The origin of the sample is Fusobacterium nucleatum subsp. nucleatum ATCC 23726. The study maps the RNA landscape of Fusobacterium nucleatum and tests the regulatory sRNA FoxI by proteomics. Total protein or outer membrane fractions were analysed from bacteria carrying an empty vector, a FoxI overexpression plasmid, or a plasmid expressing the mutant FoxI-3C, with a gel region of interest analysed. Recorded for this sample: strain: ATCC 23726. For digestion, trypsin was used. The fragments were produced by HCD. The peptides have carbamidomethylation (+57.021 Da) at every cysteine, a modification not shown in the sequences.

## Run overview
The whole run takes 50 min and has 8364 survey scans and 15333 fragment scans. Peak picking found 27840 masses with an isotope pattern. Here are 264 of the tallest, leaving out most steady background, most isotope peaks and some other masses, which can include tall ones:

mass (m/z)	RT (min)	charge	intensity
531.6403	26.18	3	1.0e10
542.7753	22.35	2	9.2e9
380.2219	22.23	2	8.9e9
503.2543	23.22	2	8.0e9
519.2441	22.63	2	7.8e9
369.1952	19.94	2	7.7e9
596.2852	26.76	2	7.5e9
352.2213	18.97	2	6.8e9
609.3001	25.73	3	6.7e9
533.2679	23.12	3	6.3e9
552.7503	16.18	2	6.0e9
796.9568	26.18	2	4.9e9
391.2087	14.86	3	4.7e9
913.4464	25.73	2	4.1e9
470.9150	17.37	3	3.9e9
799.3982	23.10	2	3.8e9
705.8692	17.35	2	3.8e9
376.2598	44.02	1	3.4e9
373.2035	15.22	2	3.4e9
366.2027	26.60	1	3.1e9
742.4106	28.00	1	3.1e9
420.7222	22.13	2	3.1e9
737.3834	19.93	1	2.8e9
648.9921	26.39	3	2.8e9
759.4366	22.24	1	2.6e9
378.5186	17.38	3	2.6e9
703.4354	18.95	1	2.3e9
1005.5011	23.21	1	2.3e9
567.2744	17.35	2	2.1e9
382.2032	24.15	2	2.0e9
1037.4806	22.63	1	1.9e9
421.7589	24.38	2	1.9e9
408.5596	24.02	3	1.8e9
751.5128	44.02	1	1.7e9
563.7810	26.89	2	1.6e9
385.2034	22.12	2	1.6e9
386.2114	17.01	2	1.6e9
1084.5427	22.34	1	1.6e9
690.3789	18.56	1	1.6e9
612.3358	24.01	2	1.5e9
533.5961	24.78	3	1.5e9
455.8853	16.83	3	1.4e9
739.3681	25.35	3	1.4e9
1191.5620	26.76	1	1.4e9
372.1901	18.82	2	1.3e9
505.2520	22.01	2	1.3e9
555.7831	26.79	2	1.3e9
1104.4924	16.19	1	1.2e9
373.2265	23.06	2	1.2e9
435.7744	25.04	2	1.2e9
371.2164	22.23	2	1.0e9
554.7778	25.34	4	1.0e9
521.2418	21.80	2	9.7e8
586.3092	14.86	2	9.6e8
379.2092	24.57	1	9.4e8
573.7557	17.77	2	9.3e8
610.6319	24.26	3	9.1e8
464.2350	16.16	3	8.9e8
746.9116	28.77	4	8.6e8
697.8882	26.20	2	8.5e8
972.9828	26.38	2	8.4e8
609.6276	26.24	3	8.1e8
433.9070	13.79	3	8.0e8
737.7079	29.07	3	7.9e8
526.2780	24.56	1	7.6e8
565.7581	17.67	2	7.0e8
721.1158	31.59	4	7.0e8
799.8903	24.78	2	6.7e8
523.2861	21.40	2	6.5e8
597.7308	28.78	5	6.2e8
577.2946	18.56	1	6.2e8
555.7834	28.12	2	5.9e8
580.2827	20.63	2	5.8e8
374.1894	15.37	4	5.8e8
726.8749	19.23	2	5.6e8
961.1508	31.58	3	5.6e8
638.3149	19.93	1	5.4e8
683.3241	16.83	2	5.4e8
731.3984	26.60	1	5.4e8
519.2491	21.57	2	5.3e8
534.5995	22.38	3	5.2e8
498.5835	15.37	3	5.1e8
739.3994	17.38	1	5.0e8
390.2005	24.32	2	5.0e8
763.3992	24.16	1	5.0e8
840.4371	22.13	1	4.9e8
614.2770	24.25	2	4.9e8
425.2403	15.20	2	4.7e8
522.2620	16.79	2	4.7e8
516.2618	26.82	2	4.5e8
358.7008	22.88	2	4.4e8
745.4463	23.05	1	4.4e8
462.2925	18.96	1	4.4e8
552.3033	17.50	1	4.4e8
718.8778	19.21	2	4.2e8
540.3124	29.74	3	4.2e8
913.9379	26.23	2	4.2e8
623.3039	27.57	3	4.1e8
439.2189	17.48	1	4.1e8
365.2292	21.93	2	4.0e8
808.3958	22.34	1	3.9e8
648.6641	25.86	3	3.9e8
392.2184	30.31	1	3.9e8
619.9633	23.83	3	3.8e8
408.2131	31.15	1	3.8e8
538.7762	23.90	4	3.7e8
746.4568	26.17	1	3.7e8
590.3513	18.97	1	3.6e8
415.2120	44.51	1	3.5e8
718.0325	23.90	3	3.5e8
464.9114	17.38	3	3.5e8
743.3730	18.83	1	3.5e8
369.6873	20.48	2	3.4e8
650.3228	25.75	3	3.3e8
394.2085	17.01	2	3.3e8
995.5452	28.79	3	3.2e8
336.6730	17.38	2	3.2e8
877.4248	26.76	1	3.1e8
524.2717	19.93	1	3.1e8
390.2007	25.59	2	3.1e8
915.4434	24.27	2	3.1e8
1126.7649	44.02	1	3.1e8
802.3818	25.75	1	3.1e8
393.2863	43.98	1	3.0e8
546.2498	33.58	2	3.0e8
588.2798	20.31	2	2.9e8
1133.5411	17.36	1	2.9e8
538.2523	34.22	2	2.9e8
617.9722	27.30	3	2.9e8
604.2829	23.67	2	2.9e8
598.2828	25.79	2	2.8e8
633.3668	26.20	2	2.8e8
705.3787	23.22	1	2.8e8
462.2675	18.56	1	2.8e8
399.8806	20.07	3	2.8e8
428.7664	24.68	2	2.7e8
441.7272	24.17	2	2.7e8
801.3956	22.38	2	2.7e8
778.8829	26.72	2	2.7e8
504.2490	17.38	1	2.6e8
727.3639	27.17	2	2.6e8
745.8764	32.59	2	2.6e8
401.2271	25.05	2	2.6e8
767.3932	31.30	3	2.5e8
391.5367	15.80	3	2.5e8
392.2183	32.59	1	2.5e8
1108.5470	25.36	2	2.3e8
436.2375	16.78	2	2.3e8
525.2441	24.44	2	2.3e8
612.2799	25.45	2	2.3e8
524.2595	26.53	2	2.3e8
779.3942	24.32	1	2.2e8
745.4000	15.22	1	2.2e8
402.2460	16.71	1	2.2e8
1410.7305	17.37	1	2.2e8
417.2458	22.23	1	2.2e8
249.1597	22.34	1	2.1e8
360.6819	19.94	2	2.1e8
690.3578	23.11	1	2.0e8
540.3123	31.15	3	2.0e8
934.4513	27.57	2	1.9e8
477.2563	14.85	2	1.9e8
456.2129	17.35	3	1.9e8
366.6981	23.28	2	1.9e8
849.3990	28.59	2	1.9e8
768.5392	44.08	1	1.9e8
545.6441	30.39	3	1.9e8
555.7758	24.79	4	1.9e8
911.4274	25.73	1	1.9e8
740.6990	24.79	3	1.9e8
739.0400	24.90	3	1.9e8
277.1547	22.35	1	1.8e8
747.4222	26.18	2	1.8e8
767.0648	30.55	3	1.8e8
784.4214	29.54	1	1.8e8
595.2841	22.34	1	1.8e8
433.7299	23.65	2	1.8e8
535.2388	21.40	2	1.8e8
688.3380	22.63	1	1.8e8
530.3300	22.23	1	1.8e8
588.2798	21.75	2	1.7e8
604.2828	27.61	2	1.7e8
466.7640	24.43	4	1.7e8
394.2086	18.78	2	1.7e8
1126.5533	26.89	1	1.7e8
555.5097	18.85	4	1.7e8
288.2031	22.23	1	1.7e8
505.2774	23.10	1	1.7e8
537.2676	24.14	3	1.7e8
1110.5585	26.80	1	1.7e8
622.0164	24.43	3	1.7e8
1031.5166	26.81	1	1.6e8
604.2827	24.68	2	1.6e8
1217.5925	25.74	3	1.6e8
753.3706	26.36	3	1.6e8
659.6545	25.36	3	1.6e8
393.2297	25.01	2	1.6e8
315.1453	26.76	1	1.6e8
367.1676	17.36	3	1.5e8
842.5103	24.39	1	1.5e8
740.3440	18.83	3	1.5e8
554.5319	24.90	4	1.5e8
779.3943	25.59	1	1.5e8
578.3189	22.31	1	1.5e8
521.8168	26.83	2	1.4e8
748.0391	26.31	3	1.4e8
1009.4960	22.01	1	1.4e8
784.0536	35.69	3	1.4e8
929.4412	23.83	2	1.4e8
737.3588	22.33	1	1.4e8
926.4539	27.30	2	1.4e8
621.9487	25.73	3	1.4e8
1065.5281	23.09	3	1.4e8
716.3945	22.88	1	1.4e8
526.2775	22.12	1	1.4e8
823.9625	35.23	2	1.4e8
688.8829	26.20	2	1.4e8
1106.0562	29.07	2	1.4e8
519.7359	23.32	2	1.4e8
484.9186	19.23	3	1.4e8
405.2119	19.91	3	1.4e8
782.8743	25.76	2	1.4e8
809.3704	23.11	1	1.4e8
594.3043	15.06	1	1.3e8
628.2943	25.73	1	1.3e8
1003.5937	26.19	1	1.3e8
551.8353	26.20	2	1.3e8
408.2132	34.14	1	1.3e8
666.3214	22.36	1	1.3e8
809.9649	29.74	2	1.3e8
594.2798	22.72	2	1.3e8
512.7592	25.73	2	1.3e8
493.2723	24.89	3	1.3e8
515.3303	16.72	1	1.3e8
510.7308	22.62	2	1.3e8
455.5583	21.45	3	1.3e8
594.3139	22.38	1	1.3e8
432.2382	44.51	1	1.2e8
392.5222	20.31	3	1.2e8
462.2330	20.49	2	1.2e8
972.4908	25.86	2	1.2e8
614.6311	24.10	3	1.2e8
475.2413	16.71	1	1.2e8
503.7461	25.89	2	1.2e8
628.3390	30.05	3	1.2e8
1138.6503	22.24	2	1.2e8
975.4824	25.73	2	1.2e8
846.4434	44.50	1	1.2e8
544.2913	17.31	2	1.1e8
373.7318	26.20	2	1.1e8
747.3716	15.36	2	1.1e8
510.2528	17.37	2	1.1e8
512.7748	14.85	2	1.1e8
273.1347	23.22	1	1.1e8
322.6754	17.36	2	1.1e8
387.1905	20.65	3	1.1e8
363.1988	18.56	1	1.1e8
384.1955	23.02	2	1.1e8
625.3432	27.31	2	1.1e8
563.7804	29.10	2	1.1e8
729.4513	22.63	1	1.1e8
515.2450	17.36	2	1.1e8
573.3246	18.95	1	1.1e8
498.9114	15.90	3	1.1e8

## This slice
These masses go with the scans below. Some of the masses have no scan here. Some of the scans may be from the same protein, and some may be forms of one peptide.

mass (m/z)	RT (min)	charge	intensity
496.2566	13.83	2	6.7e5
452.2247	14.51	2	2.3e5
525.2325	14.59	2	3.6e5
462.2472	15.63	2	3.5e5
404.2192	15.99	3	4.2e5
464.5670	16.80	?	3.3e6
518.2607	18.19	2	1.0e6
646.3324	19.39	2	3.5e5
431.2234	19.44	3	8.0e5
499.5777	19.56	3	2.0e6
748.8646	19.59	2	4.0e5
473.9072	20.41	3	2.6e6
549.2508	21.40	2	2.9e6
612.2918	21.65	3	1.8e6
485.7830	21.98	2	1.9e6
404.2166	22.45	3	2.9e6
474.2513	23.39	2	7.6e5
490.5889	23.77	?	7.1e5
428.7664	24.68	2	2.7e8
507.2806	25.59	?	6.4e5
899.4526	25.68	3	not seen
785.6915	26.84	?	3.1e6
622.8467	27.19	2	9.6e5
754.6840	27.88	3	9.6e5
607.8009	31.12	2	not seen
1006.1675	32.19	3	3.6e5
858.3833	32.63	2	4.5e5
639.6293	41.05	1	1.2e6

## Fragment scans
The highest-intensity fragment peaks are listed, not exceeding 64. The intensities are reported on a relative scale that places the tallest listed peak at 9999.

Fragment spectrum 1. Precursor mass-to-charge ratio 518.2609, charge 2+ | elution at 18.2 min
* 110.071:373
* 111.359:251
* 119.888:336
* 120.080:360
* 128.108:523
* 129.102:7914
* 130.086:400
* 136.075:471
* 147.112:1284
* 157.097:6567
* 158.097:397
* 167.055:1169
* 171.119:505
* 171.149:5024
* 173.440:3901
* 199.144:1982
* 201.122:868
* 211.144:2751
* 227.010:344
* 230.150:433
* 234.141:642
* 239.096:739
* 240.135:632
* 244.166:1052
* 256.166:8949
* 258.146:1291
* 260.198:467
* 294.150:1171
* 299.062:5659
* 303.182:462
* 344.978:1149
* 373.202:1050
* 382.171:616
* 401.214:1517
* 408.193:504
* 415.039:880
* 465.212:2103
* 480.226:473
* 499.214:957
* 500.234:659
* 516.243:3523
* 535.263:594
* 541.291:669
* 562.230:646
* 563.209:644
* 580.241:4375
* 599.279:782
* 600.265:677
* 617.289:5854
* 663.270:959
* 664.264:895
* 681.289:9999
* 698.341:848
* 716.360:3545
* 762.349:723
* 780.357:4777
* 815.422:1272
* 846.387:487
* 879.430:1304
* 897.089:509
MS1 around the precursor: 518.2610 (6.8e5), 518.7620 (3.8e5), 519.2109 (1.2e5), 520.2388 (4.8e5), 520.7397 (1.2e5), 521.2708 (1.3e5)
Match: GVVVTN[Deamidated]GNM[Oxidation]K (near certain)
Source protein: Organic solvent tolerance protein OstA (HMPREF0397_0253, D5RAL8)
Matched peaks:
- y6, 681.29
- b3, 256.17
- a2, 129.10
- b2, 157.10
- y6-CH4SO, 617.29
- internal-VV-CO, 171.15
- y7, 780.36
- y5, 580.24
- y7-CH4SO, 716.36
- y5-CH4SO, 516.24
- y4, 465.21
- internal-VV, 199.14
- y4-CH4SO, 401.21
- y8, 879.43
- y1, 147.11
- y8-CH4SO, 815.42
- y2, 294.15
- y6-H2O, 663.27
- y6-NH3, 664.26
- internal-VT, 201.12
- y7-H2O, 762.35
- y5-NH3, 563.21
- y7-NH3 2+, 382.17
- y3, 408.19
- y2-CH4SO, 230.15
- y1-NH3, 130.09

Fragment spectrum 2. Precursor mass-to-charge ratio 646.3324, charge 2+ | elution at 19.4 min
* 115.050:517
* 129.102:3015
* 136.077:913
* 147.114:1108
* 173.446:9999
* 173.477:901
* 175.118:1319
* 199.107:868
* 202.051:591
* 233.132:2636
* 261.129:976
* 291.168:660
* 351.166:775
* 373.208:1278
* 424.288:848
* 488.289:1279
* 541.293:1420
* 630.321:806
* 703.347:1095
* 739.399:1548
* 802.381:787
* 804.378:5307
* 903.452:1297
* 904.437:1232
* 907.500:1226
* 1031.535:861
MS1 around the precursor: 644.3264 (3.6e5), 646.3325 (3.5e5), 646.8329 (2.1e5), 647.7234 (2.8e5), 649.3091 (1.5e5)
Match: M[Oxidation]IKVPEGTESGK (very likely)
Source protein: Chaperone protein DnaJ (dnaJ, Q8RH03)
Matched peaks:
- y8, 804.38
- y1-H2O, 129.10
- a2, 233.13
- y9, 903.45
- b4, 488.29
- y1, 147.11
- b2, 261.13
- y10, 1031.54
- y3, 291.17

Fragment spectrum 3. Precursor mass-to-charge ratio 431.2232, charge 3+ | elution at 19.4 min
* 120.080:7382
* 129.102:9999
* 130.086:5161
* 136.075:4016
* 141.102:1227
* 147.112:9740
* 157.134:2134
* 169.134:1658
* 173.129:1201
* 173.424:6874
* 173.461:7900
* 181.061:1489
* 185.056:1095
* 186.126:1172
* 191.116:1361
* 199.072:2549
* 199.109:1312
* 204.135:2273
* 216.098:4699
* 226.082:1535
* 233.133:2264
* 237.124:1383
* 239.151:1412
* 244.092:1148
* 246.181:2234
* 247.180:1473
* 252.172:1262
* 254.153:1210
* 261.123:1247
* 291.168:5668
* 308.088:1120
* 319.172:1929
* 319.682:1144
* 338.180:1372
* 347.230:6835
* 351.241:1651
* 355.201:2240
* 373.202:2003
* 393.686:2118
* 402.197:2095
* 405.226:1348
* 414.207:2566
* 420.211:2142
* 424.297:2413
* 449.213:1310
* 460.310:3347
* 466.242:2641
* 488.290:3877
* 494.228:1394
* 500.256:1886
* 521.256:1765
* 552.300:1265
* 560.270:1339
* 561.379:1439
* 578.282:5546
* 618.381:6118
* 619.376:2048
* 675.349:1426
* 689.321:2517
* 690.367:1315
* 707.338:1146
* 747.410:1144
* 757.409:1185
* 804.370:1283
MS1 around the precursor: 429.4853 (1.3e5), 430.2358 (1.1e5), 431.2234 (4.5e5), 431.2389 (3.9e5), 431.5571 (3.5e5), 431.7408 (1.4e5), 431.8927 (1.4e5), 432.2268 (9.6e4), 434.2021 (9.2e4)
The same neutral mass as scan 2, at another charge and at about the same time. The peaks in common include scan 2's b2, b4, y1, y3 and y8.
Match: M[Oxidation]IKVPEGTESGK (near certain)
Source protein: Chaperone protein DnaJ (dnaJ, Q8RH03)
Matched peaks:
- y1-H2O, 129.10
- y1, 147.11
- y3, 291.17
- y6, 578.28
- y1-NH3, 130.09
- b4, 488.29
- y7-H2O, 689.32
- y2, 204.14
- a2, 233.13
- y4, 420.21
- y8-H2O 2+, 393.69
- y4-H2O, 402.20
- y5, 521.26
- y6-H2O, 560.27
- y8, 804.37
- b2, 261.12

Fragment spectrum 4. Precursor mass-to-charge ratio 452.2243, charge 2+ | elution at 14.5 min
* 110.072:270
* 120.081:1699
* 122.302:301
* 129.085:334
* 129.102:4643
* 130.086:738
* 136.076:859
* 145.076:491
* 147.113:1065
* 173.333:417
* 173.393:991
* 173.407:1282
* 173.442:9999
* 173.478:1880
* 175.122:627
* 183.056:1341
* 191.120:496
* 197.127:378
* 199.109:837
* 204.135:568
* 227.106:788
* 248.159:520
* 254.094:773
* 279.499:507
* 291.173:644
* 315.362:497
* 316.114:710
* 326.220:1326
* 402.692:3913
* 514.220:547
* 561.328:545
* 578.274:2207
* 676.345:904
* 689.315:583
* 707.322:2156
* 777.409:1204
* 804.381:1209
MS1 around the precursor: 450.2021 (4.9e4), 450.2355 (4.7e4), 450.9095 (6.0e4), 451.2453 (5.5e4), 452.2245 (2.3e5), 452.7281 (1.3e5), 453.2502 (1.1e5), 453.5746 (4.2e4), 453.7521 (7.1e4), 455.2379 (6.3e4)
Relative to scan 3, the neutral mass is about 388.21 Da lighter. The peaks in common include scan 3's y1, y2, y6 and y8.
Match: VPEGTESGK (near certain)
Source protein: Chaperone protein DnaJ (dnaJ, Q8RH03)
Matched peaks:
- y1-H2O, 129.10
- y8 2+, 402.69
- y6, 578.27
- y7, 707.32
- y8, 804.38
- y1, 147.11
- y1-NH3, 130.09
- y7-H2O, 689.32
- y2, 204.14
- b2, 197.13

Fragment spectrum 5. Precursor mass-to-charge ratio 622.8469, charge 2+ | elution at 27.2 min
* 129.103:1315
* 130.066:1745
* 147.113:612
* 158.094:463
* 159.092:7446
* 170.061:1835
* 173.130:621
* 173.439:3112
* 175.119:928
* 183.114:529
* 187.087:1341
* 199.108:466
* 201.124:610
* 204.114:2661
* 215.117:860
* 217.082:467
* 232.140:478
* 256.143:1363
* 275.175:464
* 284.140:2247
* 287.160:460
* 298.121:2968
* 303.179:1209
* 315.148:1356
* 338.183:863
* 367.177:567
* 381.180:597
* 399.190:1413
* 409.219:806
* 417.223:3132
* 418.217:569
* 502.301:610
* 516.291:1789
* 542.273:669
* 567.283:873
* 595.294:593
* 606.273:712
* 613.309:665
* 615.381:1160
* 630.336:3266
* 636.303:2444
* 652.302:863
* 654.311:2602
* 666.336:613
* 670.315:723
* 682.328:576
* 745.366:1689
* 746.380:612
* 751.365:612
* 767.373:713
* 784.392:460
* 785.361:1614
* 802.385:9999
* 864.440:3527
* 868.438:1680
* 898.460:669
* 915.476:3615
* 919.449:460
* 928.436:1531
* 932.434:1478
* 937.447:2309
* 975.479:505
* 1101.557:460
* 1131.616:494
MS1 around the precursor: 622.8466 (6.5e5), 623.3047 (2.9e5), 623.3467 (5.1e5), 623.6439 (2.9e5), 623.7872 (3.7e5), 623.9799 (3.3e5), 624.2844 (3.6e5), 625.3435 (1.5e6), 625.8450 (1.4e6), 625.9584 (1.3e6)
Match: ISENSVINLAGK (very likely)
Source protein: Heptosyltransferase (rfaQ, D5RFS5)
Matched peaks:
- y1-H2O, 129.10
- y6, 615.38
- a2, 173.13
- y1, 147.11
- b2, 201.12
- y5, 502.30
- b2-H2O, 183.11
- y11, 1131.62
- y3, 275.18

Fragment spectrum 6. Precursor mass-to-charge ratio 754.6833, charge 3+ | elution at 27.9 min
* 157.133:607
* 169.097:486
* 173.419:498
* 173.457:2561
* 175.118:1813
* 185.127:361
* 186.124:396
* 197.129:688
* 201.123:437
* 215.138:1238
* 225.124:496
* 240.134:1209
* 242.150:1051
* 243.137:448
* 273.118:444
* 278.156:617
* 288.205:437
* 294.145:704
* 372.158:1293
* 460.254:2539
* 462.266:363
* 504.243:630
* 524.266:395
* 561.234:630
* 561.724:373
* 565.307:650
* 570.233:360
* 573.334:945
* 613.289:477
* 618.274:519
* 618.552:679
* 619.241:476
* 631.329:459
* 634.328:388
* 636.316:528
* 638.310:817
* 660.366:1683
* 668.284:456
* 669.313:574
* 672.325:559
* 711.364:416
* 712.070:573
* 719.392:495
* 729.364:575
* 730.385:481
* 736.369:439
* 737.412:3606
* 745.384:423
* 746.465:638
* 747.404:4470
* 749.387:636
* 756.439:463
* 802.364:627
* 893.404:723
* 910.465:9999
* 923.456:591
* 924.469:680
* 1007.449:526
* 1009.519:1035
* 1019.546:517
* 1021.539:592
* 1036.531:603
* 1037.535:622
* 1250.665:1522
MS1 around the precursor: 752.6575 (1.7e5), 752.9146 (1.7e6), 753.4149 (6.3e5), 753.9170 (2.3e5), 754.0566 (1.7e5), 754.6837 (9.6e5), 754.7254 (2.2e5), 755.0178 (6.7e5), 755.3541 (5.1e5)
Match: ELM[Oxidation]DKYDNNNVYSSLGLDR (near certain)
Source protein: Organic solvent tolerance protein OstA (HMPREF0397_0253, D5RAL8)
Matched peaks:
- y8, 910.47
- y7, 747.40
- y4, 460.25
- y1, 175.12
- y6, 660.37
- b3-H2O, 372.16
- a2, 215.14
- y9, 1009.52
- y5, 573.33
- b9-H2O 2+, 561.23
- b2-H2O, 225.12
- y7-NH3, 730.39
- b11-NH3 2+, 668.28
- b2, 243.14
- y2-NH3, 273.12
- internal-SL, 201.12
- b9-NH3 2+, 561.72
- b9 2+, 570.23

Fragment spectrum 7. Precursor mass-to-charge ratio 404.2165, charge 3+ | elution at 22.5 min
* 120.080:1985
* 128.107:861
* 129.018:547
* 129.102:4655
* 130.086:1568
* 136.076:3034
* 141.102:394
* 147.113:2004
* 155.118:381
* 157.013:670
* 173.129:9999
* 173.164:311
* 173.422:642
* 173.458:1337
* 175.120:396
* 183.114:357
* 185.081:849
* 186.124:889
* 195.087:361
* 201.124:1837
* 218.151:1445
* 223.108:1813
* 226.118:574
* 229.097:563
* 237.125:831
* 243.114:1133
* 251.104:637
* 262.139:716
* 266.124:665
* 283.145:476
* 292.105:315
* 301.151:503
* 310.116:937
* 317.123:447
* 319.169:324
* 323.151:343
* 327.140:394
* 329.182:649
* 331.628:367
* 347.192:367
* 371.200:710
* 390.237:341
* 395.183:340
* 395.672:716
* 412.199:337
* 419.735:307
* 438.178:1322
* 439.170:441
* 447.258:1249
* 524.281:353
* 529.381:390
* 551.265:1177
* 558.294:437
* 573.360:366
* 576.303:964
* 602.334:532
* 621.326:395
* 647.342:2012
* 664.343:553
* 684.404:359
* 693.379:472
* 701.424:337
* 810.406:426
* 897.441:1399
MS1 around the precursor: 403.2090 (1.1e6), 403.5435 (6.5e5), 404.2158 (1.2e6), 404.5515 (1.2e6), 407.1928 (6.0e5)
Match: LSLSYAEGKDK (very likely); ISLSYAEGKDK (long shot)
Source protein: Organic solvent tolerance protein OstA (HMPREF0397_0253, D5RAL8)
Matched peaks (top candidate):
- a2, 173.13
- y1-H2O, 129.10
- imm Y, 136.08
- y6, 647.34
- y1, 147.11
- b2, 201.12
- internal-SY-CO, 223.11
- y1-NH3, 130.09
- y8, 897.44
- y4, 447.26
- y5, 576.30
- internal-GK, 186.12
- y2, 262.14
- internal-SY, 251.10
- internal-GKD, 301.15
- y5-H2O, 558.29
- y7, 810.41
- b2-H2O, 183.11
- y3, 390.24

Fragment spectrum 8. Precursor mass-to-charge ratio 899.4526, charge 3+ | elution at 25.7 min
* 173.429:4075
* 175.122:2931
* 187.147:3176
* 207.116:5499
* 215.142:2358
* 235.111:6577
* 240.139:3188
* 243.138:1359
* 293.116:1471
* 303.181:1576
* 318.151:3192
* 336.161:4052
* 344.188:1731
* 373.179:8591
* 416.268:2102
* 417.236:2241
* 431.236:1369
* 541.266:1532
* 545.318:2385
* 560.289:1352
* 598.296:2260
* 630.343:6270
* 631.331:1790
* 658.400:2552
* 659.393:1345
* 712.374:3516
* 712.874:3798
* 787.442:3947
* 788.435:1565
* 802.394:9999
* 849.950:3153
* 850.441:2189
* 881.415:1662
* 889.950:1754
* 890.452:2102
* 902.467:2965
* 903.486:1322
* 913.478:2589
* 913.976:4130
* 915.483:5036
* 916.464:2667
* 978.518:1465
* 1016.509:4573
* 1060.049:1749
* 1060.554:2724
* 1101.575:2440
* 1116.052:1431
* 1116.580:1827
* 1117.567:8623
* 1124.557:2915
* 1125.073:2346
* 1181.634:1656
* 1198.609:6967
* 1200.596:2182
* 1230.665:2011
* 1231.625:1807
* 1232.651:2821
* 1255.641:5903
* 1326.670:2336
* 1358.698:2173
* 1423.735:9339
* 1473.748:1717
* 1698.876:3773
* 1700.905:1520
Match: YATLEYEKPKDQITNDEIEQIR (near certain)
Source protein: Organic solvent tolerance protein OstA (HMPREF0397_0253, D5RAL8)
Matched peaks:
- y9, 1117.57
- b2, 235.11
- a2, 207.12
- y8, 1016.51
- y15 2+, 913.98
- b3, 336.16
- y6, 787.44
- y14, 1698.88
- b3-H2O, 318.15
- y14 2+, 849.95
- y7, 902.47
- y1, 175.12
- y18 2+, 1124.56
- y17 2+ isotope, 1060.55
- y5, 658.40
- y4, 545.32
- y11, 1358.70
- y3, 416.27
- y10, 1230.67
- y20 2+, 1231.63
- y17 2+, 1060.05
- internal-TLE, 344.19
- y12, 1473.75
- y16 2+, 978.52
- y18-NH3 2+, 1116.05
- b4-H2O, 431.24
- b5-H2O, 560.29

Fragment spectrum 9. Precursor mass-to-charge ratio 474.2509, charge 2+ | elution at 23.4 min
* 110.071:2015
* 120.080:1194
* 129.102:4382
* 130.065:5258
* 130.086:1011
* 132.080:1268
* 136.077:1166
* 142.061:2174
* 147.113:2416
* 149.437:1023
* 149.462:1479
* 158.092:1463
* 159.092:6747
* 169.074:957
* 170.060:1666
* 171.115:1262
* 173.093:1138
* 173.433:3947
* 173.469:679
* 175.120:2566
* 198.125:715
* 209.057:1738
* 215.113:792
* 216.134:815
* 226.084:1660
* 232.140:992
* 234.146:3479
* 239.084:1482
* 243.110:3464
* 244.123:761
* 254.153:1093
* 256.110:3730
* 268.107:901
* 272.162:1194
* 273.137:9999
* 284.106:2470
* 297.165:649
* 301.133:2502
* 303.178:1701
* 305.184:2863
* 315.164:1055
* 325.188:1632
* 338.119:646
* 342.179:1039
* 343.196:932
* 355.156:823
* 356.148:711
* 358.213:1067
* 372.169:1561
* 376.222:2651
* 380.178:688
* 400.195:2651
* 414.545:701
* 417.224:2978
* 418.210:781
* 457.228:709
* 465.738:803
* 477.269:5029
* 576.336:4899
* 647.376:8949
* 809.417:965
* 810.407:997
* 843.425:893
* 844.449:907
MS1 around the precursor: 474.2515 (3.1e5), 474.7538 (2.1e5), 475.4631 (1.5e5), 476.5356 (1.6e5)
Match: NWAVTAASK (likely)
Matched peaks:
- a2, 273.14
- y7, 647.38
- imm W, 159.09
- y5, 477.27
- y6, 576.34
- y1-H2O, 129.10
- y2, 234.15
- y8 2+, 417.22
- y3, 305.18
- y4, 376.22
- b2, 301.13
- b2-NH3, 284.11
- y1, 147.11
- b3, 372.17
- internal-AV, 171.12
- internal-AVT, 272.16
- internal-TA, 173.09
- internal-AVT-H2O, 254.15
- y4-H2O, 358.21
- y1-NH3, 130.09
- y2-H2O, 216.13
- p-NH3 2+, 465.74

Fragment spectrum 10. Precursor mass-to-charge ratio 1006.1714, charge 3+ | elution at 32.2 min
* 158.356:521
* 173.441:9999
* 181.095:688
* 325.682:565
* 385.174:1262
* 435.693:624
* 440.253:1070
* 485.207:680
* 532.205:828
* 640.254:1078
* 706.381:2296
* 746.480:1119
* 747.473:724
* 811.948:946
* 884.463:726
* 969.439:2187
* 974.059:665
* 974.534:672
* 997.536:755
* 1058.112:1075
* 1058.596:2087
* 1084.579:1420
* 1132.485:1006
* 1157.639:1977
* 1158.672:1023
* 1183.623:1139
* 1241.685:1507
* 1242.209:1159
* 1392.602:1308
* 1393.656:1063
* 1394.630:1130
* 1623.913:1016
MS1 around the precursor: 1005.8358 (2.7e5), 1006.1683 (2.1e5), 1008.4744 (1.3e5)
Match: no reliable match

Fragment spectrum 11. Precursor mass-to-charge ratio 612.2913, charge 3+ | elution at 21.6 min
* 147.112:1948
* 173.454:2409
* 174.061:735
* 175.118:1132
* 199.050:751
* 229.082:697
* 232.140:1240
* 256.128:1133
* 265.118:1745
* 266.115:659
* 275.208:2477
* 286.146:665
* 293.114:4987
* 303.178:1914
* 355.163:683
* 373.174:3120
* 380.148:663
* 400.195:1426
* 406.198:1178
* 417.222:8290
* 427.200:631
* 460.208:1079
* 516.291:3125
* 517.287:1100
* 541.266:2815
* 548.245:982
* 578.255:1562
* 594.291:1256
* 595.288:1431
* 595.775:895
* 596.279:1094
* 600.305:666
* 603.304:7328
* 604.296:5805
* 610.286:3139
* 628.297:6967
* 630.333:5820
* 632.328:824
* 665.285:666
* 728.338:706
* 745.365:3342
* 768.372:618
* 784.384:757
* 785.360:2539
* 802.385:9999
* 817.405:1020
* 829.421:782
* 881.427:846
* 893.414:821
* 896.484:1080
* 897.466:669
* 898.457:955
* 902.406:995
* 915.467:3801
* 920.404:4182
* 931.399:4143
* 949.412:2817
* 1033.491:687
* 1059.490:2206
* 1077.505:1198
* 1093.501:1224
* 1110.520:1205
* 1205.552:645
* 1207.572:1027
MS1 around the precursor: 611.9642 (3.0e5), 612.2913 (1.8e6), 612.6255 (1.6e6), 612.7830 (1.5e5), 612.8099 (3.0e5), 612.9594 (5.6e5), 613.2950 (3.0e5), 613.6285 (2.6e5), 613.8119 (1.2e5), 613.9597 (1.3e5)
Match: unidentified

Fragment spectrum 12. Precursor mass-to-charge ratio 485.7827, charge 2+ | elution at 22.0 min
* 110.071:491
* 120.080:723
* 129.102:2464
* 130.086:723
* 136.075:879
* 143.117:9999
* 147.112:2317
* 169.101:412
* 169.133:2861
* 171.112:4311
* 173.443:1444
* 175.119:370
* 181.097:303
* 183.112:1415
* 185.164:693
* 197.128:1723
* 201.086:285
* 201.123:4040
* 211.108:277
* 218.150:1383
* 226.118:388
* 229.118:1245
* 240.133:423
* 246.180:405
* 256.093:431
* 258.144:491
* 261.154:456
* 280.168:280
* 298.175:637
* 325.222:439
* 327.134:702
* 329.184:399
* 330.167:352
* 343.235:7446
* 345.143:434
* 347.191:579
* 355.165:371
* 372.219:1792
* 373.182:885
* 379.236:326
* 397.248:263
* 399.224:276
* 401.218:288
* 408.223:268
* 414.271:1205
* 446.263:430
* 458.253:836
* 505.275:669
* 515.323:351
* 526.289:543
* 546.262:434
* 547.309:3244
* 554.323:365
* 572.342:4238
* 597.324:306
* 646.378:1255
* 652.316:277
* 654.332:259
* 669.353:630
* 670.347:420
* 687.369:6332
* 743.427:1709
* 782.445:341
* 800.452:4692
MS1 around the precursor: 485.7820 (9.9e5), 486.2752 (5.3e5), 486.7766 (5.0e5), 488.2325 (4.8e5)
Match: AVIDGTAPVK (near certain)
Source protein: Lipoprotein (HMPREF0397_1166, D5RD81)
Matched peaks:
- a2, 143.12
- y3, 343.24
- y7, 687.37
- y8, 800.45
- b2, 171.11
- y6, 572.34
- internal-ID-CO, 201.12
- internal-PV-CO, 169.13
- y1-H2O, 129.10
- y1, 147.11
- internal-PV, 197.13
- internal-ID, 229.12
- y4, 414.27
- y1-NH3, 130.09
- y7-H2O, 669.35
- y3-H2O, 325.22
- internal-DGTA, 345.14
- y7-NH3, 670.35
- y2, 246.18
- y6-H2O, 554.32
- y5, 515.32
- y8-H2O, 782.45
- b4, 399.22
- y4-NH3, 397.25

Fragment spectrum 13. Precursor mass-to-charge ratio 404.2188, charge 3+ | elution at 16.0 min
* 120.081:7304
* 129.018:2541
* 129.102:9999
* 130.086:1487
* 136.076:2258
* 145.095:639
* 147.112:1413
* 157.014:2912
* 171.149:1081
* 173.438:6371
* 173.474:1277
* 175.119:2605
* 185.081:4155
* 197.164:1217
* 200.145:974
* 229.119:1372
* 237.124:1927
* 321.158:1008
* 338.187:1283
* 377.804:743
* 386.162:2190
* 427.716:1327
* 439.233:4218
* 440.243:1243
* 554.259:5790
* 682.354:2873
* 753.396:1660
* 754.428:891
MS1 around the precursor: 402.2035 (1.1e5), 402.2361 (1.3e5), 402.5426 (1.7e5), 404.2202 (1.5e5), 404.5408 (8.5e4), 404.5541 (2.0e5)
Match: KLDTAKDTYR (near certain)
Source protein: Organic solvent tolerance protein OstA (HMPREF0397_0253, D5RAL8)
Matched peaks:
- y4, 554.26
- y3, 439.23
- y5, 682.35
- y1, 175.12
- imm Y, 136.08
- y6, 753.40
- y7 2+, 427.72
- y2, 338.19
- b4-H2O, 440.24
- y2-NH3, 321.16

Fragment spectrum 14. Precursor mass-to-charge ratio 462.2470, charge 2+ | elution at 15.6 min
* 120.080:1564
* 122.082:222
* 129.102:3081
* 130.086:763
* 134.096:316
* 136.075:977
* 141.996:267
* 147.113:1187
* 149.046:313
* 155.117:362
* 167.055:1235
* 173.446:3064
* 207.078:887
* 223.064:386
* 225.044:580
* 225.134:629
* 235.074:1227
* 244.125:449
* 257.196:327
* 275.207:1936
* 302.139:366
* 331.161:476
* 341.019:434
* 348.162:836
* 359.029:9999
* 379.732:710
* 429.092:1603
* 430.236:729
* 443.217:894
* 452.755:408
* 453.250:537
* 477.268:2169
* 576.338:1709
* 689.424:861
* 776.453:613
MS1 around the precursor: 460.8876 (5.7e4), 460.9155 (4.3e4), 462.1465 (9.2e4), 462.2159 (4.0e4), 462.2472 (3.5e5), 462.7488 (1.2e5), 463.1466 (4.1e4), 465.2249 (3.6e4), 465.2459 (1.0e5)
Match: M[Oxidation]SLVSDKK (near certain)
Source protein: Organic solvent tolerance protein OstA (HMPREF0397_0253, D5RAL8)
Matched peaks:
- y1-H2O, 129.10
- y4, 477.27
- y2, 275.21
- y5, 576.34
- b2, 235.07
- y1, 147.11
- a2, 207.08
- y6, 689.42
- b3, 348.16
- y1-NH3, 130.09
- y7, 776.45
- p-H2O 2+, 453.25
- internal-SDK, 331.16
- y2-H2O, 257.20

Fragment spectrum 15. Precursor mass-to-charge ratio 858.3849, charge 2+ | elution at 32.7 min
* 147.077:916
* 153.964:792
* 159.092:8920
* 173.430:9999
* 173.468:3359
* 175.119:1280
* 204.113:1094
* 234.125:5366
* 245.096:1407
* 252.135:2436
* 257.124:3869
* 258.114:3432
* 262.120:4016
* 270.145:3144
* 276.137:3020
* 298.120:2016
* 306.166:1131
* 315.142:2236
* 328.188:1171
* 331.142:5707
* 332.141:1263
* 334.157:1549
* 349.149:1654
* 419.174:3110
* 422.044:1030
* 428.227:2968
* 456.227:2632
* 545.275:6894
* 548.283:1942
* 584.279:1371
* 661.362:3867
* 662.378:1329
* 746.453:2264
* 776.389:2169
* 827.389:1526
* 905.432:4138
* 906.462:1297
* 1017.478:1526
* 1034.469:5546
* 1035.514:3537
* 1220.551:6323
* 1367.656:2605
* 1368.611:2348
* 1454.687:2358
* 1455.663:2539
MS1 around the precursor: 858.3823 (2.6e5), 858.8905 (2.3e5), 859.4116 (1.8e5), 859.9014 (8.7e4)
Match: NFSFWEEDINTSAR (near certain)
Source protein: Organic solvent tolerance protein OstA (HMPREF0397_0253, D5RAL8)
Matched peaks:
- imm W, 159.09
- y10, 1220.55
- b3-H2O, 331.14
- y9, 1034.47
- a2, 234.13
- y8, 905.43
- b2, 262.12
- y6, 661.36
- y7, 776.39
- y5, 548.28
- b3, 349.15
- y1, 175.12

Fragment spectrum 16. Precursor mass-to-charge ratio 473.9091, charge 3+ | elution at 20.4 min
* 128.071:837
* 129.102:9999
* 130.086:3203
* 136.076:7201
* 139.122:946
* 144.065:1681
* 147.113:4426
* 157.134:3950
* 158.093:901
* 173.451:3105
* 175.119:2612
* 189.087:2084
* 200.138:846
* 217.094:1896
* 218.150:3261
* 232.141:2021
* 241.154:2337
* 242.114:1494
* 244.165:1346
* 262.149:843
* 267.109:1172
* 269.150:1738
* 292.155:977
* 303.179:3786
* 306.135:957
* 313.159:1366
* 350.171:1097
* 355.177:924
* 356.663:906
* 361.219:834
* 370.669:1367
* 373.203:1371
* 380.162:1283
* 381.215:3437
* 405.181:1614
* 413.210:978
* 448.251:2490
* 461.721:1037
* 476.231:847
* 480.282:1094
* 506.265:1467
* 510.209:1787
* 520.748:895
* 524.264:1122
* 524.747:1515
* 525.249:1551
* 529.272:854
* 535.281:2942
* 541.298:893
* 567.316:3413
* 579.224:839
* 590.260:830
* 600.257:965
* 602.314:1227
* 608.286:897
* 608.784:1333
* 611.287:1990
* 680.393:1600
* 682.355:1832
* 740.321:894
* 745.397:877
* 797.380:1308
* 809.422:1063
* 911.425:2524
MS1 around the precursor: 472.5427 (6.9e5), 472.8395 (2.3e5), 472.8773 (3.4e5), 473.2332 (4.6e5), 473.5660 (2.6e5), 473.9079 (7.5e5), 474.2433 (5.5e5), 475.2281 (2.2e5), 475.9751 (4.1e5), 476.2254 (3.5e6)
Match: DTKEHELSVYAK (near certain)
Source protein: Organic solvent tolerance protein OstA (HMPREF0397_0253, D5RAL8)
Matched peaks:
- y1-H2O, 129.10
- imm Y, 136.08
- y1, 147.11
- y3, 381.22
- y5, 567.32
- y2, 218.15
- y1-NH3, 130.09
- a2, 189.09
- b5, 611.29
- y6, 680.39
- b6 2+, 370.67
- y10 2+, 602.31
- internal-SVY, 350.17
- y4, 480.28
- b8-H2O 2+, 461.72
- b6, 740.32
- y9-H2O 2+, 529.27
- y2-H2O, 200.14

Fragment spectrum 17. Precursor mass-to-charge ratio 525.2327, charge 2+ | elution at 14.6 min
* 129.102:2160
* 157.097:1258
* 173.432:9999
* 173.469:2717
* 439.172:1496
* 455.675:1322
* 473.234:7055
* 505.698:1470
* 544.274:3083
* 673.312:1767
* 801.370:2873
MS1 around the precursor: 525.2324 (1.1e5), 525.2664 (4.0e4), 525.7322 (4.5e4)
Match: M[Oxidation]TGAEAPNDK (very likely)
Source protein: Organic solvent tolerance protein OstA (HMPREF0397_0253, D5RAL8)
Matched peaks:
- y4, 473.23
- y5, 544.27
- y8, 801.37
- y1-H2O, 129.10
- y6, 673.31

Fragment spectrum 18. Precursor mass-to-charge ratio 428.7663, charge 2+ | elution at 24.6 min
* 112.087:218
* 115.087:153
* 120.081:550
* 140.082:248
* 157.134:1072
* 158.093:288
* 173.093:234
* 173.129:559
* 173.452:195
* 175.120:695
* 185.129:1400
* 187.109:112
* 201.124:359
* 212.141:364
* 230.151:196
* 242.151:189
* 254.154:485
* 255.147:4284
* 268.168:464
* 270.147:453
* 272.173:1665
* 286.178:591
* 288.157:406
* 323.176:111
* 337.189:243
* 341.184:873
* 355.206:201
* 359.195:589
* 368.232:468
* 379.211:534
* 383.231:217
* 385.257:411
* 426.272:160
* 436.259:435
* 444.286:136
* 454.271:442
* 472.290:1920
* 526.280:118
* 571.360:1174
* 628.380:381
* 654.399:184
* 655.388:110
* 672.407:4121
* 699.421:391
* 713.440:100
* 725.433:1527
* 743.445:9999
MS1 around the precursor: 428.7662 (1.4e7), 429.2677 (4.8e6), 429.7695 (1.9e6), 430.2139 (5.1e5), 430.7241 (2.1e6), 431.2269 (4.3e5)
Match: LAVGIDIR (likely)
Source protein: Nucleotide-binding protein FN1089 (FN1089, Q8REL1), if the peptide is right
Matched peaks:
- y7, 743.45
- y6, 672.41
- y7-H2O, 725.43
- b2, 185.13
- a2, 157.13
- y1, 175.12
- y1-NH3, 158.09
- imm R-NH3, 112.09
- y6-H2O, 654.40
- y6-NH3, 655.39

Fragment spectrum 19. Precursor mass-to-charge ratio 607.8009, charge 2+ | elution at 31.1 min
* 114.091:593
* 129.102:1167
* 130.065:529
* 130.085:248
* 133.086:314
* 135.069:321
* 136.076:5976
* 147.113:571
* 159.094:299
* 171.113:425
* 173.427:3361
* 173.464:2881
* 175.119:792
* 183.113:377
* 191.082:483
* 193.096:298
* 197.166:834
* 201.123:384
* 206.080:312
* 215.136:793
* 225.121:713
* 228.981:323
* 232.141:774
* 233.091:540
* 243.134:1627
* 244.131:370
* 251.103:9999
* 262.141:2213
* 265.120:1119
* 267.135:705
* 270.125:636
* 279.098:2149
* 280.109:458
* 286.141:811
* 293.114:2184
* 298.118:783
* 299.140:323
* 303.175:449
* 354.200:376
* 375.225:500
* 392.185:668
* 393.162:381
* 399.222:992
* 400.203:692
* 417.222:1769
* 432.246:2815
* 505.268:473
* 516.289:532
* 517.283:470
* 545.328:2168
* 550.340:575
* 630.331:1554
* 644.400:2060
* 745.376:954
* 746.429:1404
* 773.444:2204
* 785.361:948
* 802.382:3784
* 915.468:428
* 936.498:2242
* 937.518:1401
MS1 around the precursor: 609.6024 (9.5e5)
Match: DYYEVLGIDK (near certain)
Source protein: Chaperone protein DnaJ (dnaJ, Q8RH03)
Matched peaks:
- a2, 251.10
- imm Y, 136.08
- y4, 432.25
- y8, 936.50
- y2, 262.14
- y7, 773.44
- internal-YE, 293.11
- y5, 545.33
- b2, 279.10
- y6, 644.40
- y1-H2O, 129.10
- internal-YE-CO, 265.12
- internal-EVLG, 399.22
- internal-GID, 286.14
- internal-YEV, 392.19
- y1, 147.11
- y3, 375.23
- internal-YEVL, 505.27
- internal-LG, 171.11
- y2-H2O, 244.13
- y1-NH3, 130.09

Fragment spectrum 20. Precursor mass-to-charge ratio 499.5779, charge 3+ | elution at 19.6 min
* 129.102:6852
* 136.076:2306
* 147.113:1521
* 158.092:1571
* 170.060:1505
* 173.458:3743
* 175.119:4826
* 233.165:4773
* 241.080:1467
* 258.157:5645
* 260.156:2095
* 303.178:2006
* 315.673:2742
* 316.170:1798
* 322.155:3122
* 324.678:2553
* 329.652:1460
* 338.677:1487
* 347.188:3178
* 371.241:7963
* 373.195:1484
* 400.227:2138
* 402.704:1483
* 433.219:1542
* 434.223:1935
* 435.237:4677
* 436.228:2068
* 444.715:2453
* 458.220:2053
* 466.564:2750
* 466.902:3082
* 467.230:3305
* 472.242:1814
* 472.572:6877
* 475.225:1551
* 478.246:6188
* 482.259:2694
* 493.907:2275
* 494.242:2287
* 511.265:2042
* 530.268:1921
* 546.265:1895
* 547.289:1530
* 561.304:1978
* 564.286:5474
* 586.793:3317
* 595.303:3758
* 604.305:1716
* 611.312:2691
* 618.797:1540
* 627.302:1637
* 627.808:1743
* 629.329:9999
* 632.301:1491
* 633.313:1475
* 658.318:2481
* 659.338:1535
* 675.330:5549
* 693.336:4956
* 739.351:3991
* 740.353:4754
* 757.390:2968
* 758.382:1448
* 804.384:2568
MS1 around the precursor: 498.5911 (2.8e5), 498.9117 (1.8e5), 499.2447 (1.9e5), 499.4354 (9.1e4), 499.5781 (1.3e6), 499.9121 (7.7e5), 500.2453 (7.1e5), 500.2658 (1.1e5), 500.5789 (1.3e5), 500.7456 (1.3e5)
Match: DKRFEQEELM[Oxidation]R (near certain)
Source protein: Organic solvent tolerance protein OstA (HMPREF0397_0253, D5RAL8)
Matched peaks:
- y5-CH4SO, 629.33
- y3-CH4SO, 371.24
- p-CH4SO 3+, 478.25
- y2-CH4SO, 258.16
- y4, 564.29
- y5, 693.34
- y1, 175.12
- y3, 435.24
- y9-CH4SO 2+, 595.30
- b7 2+, 467.23
- y2, 322.16
- b6, 804.38
- b5-H2O, 658.32
- p-NH3 3+ isotope, 494.24
- p-NH3 3+, 493.91
- b3, 400.23
- b7-H2O 2+, 458.22
- b4-NH3, 530.27
- y4-H2O, 546.27
- y9 2+ isotope, 627.81
- y9 2+, 627.30
- y1-NH3, 158.09
- internal-RFE, 433.22
- y9-NH3 2+, 618.80
- b4, 547.29
- b5 2+, 338.68
- b6 2+, 402.70

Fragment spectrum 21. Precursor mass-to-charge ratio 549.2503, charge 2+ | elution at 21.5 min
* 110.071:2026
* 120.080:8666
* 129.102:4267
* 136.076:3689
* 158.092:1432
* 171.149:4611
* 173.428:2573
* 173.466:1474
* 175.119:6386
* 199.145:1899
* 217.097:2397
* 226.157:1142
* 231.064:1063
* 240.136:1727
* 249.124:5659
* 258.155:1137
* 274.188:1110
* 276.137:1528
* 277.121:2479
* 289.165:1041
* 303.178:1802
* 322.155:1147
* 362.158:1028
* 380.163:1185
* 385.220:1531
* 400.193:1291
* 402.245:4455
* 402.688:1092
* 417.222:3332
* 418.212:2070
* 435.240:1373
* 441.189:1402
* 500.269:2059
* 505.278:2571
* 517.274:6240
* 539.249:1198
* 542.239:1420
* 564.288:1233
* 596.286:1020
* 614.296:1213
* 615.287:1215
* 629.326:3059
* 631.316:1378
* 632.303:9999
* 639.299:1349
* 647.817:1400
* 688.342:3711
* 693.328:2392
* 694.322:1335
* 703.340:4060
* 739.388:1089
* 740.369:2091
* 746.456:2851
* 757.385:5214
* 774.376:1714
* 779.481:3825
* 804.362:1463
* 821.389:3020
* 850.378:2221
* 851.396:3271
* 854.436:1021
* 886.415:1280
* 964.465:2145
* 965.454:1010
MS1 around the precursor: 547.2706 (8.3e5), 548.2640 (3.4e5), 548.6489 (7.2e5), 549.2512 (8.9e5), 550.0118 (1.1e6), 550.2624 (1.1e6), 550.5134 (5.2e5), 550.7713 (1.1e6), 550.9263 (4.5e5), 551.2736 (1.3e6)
Relative to scan 20, this peptide measures about 399.23 Da lighter. Shared peaks include that scan's y1, y2, y3, y4 and y5.
Match: FEQEELM[Oxidation]R (near certain)
Source protein: Organic solvent tolerance protein OstA (HMPREF0397_0253, D5RAL8)
Matched peaks:
- imm F, 120.08
- y1, 175.12
- a2, 249.12
- y6-CH4SO, 757.39
- y5-CH4SO, 629.33
- y6, 821.39
- b2, 277.12
- y5, 693.33
- y3-NH3, 418.21
- y6-NH3, 804.36
- y1-NH3, 158.09
- y3, 435.24
- y4, 564.29
- y2, 322.16
- y2-CH4SO, 258.16
- y6-NH3 2+, 402.69

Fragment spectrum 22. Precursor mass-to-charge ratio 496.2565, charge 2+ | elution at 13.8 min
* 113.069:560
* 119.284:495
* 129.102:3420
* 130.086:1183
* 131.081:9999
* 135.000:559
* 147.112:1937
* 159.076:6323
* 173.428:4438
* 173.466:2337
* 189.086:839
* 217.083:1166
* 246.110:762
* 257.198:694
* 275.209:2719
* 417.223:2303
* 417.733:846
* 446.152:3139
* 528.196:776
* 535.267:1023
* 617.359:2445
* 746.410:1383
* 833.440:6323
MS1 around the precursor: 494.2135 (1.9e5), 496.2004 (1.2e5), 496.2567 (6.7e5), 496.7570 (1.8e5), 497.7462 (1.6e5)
Match: SASENDIKK (near certain)
Source protein: Chaperone protein DnaJ (dnaJ, Q8RH03)
Matched peaks:
- a2, 131.08
- b2, 159.08
- y7, 833.44
- y1-H2O, 129.10
- internal-SEND, 446.15
- y2, 275.21
- y5, 617.36
- y7 2+, 417.22
- y1, 147.11
- y6, 746.41
- y1-NH3, 130.09
- internal-SE, 217.08
- internal-SE-CO, 189.09
- b3, 246.11
- y2-H2O, 257.20

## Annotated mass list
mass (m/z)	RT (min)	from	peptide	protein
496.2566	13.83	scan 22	SASENDIKK	dnaJ
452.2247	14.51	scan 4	VPEGTESGK	dnaJ
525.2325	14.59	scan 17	M[Oxidation]TGAEAPNDK	Organic solvent tolerance protein OstA (D5RAL8)
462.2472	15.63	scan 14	M[Oxidation]SLVSDKK	Organic solvent tolerance protein OstA (D5RAL8)
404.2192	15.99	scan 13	KLDTAKDTYR	Organic solvent tolerance protein OstA (D5RAL8)
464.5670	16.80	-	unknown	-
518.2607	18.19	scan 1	GVVVTN[Deamidated]GNM[Oxidation]K	Organic solvent tolerance protein OstA (D5RAL8)
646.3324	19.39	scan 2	M[Oxidation]IKVPEGTESGK	dnaJ
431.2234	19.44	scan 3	M[Oxidation]IKVPEGTESGK	dnaJ
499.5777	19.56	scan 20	DKRFEQEELM[Oxidation]R	Organic solvent tolerance protein OstA (D5RAL8)
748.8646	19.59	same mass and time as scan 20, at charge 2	DKRFEQEELM[Oxidation]R	Organic solvent tolerance protein OstA (D5RAL8)
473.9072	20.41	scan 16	DTKEHELSVYAK	Organic solvent tolerance protein OstA (D5RAL8)
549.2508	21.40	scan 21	FEQEELM[Oxidation]R	Organic solvent tolerance protein OstA (D5RAL8)
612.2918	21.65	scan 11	unknown	-
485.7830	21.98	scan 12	AVIDGTAPVK	Lipoprotein (D5RD81)
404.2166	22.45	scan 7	LSLSYAEGKDK	Organic solvent tolerance protein OstA (D5RAL8)
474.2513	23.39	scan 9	NWAVTAASK (uncertain)	-
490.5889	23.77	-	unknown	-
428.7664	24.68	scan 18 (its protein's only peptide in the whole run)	LAVGIDIR (uncertain)	FN1089, if the peptide is right (rests on one peptide)
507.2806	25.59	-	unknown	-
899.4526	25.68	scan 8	YATLEYEKPKDQITNDEIEQIR	Organic solvent tolerance protein OstA (D5RAL8)
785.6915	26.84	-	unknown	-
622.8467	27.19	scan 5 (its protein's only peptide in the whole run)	ISENSVINLAGK	rfaQ (rests on one peptide)
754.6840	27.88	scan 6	ELM[Oxidation]DKYDNNNVYSSLGLDR	Organic solvent tolerance protein OstA (D5RAL8)
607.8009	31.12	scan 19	DYYEVLGIDK	dnaJ
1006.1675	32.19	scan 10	unknown	-
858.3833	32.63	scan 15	NFSFWEEDINTSAR	Organic solvent tolerance protein OstA (D5RAL8)
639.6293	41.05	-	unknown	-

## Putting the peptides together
- Scans 1, 6, 7, 8, 13, 14, 15, 16, 17, 20 and 21: 11 peptides of Organic solvent tolerance protein OstA (HMPREF0397_0253, D5RAL8). These scans cover residues 46-55, 117-126, 338-356, 387-394, 483-496, 549-558, 847-857, 919-951 and 1044-1055 of its 1168 residues.
- Scans 2, 3, 4, 19 and 22: 4 peptides of Chaperone protein DnaJ (dnaJ, Q8RH03). These scans cover residues 5-23 and 310-321 of its 392 residues.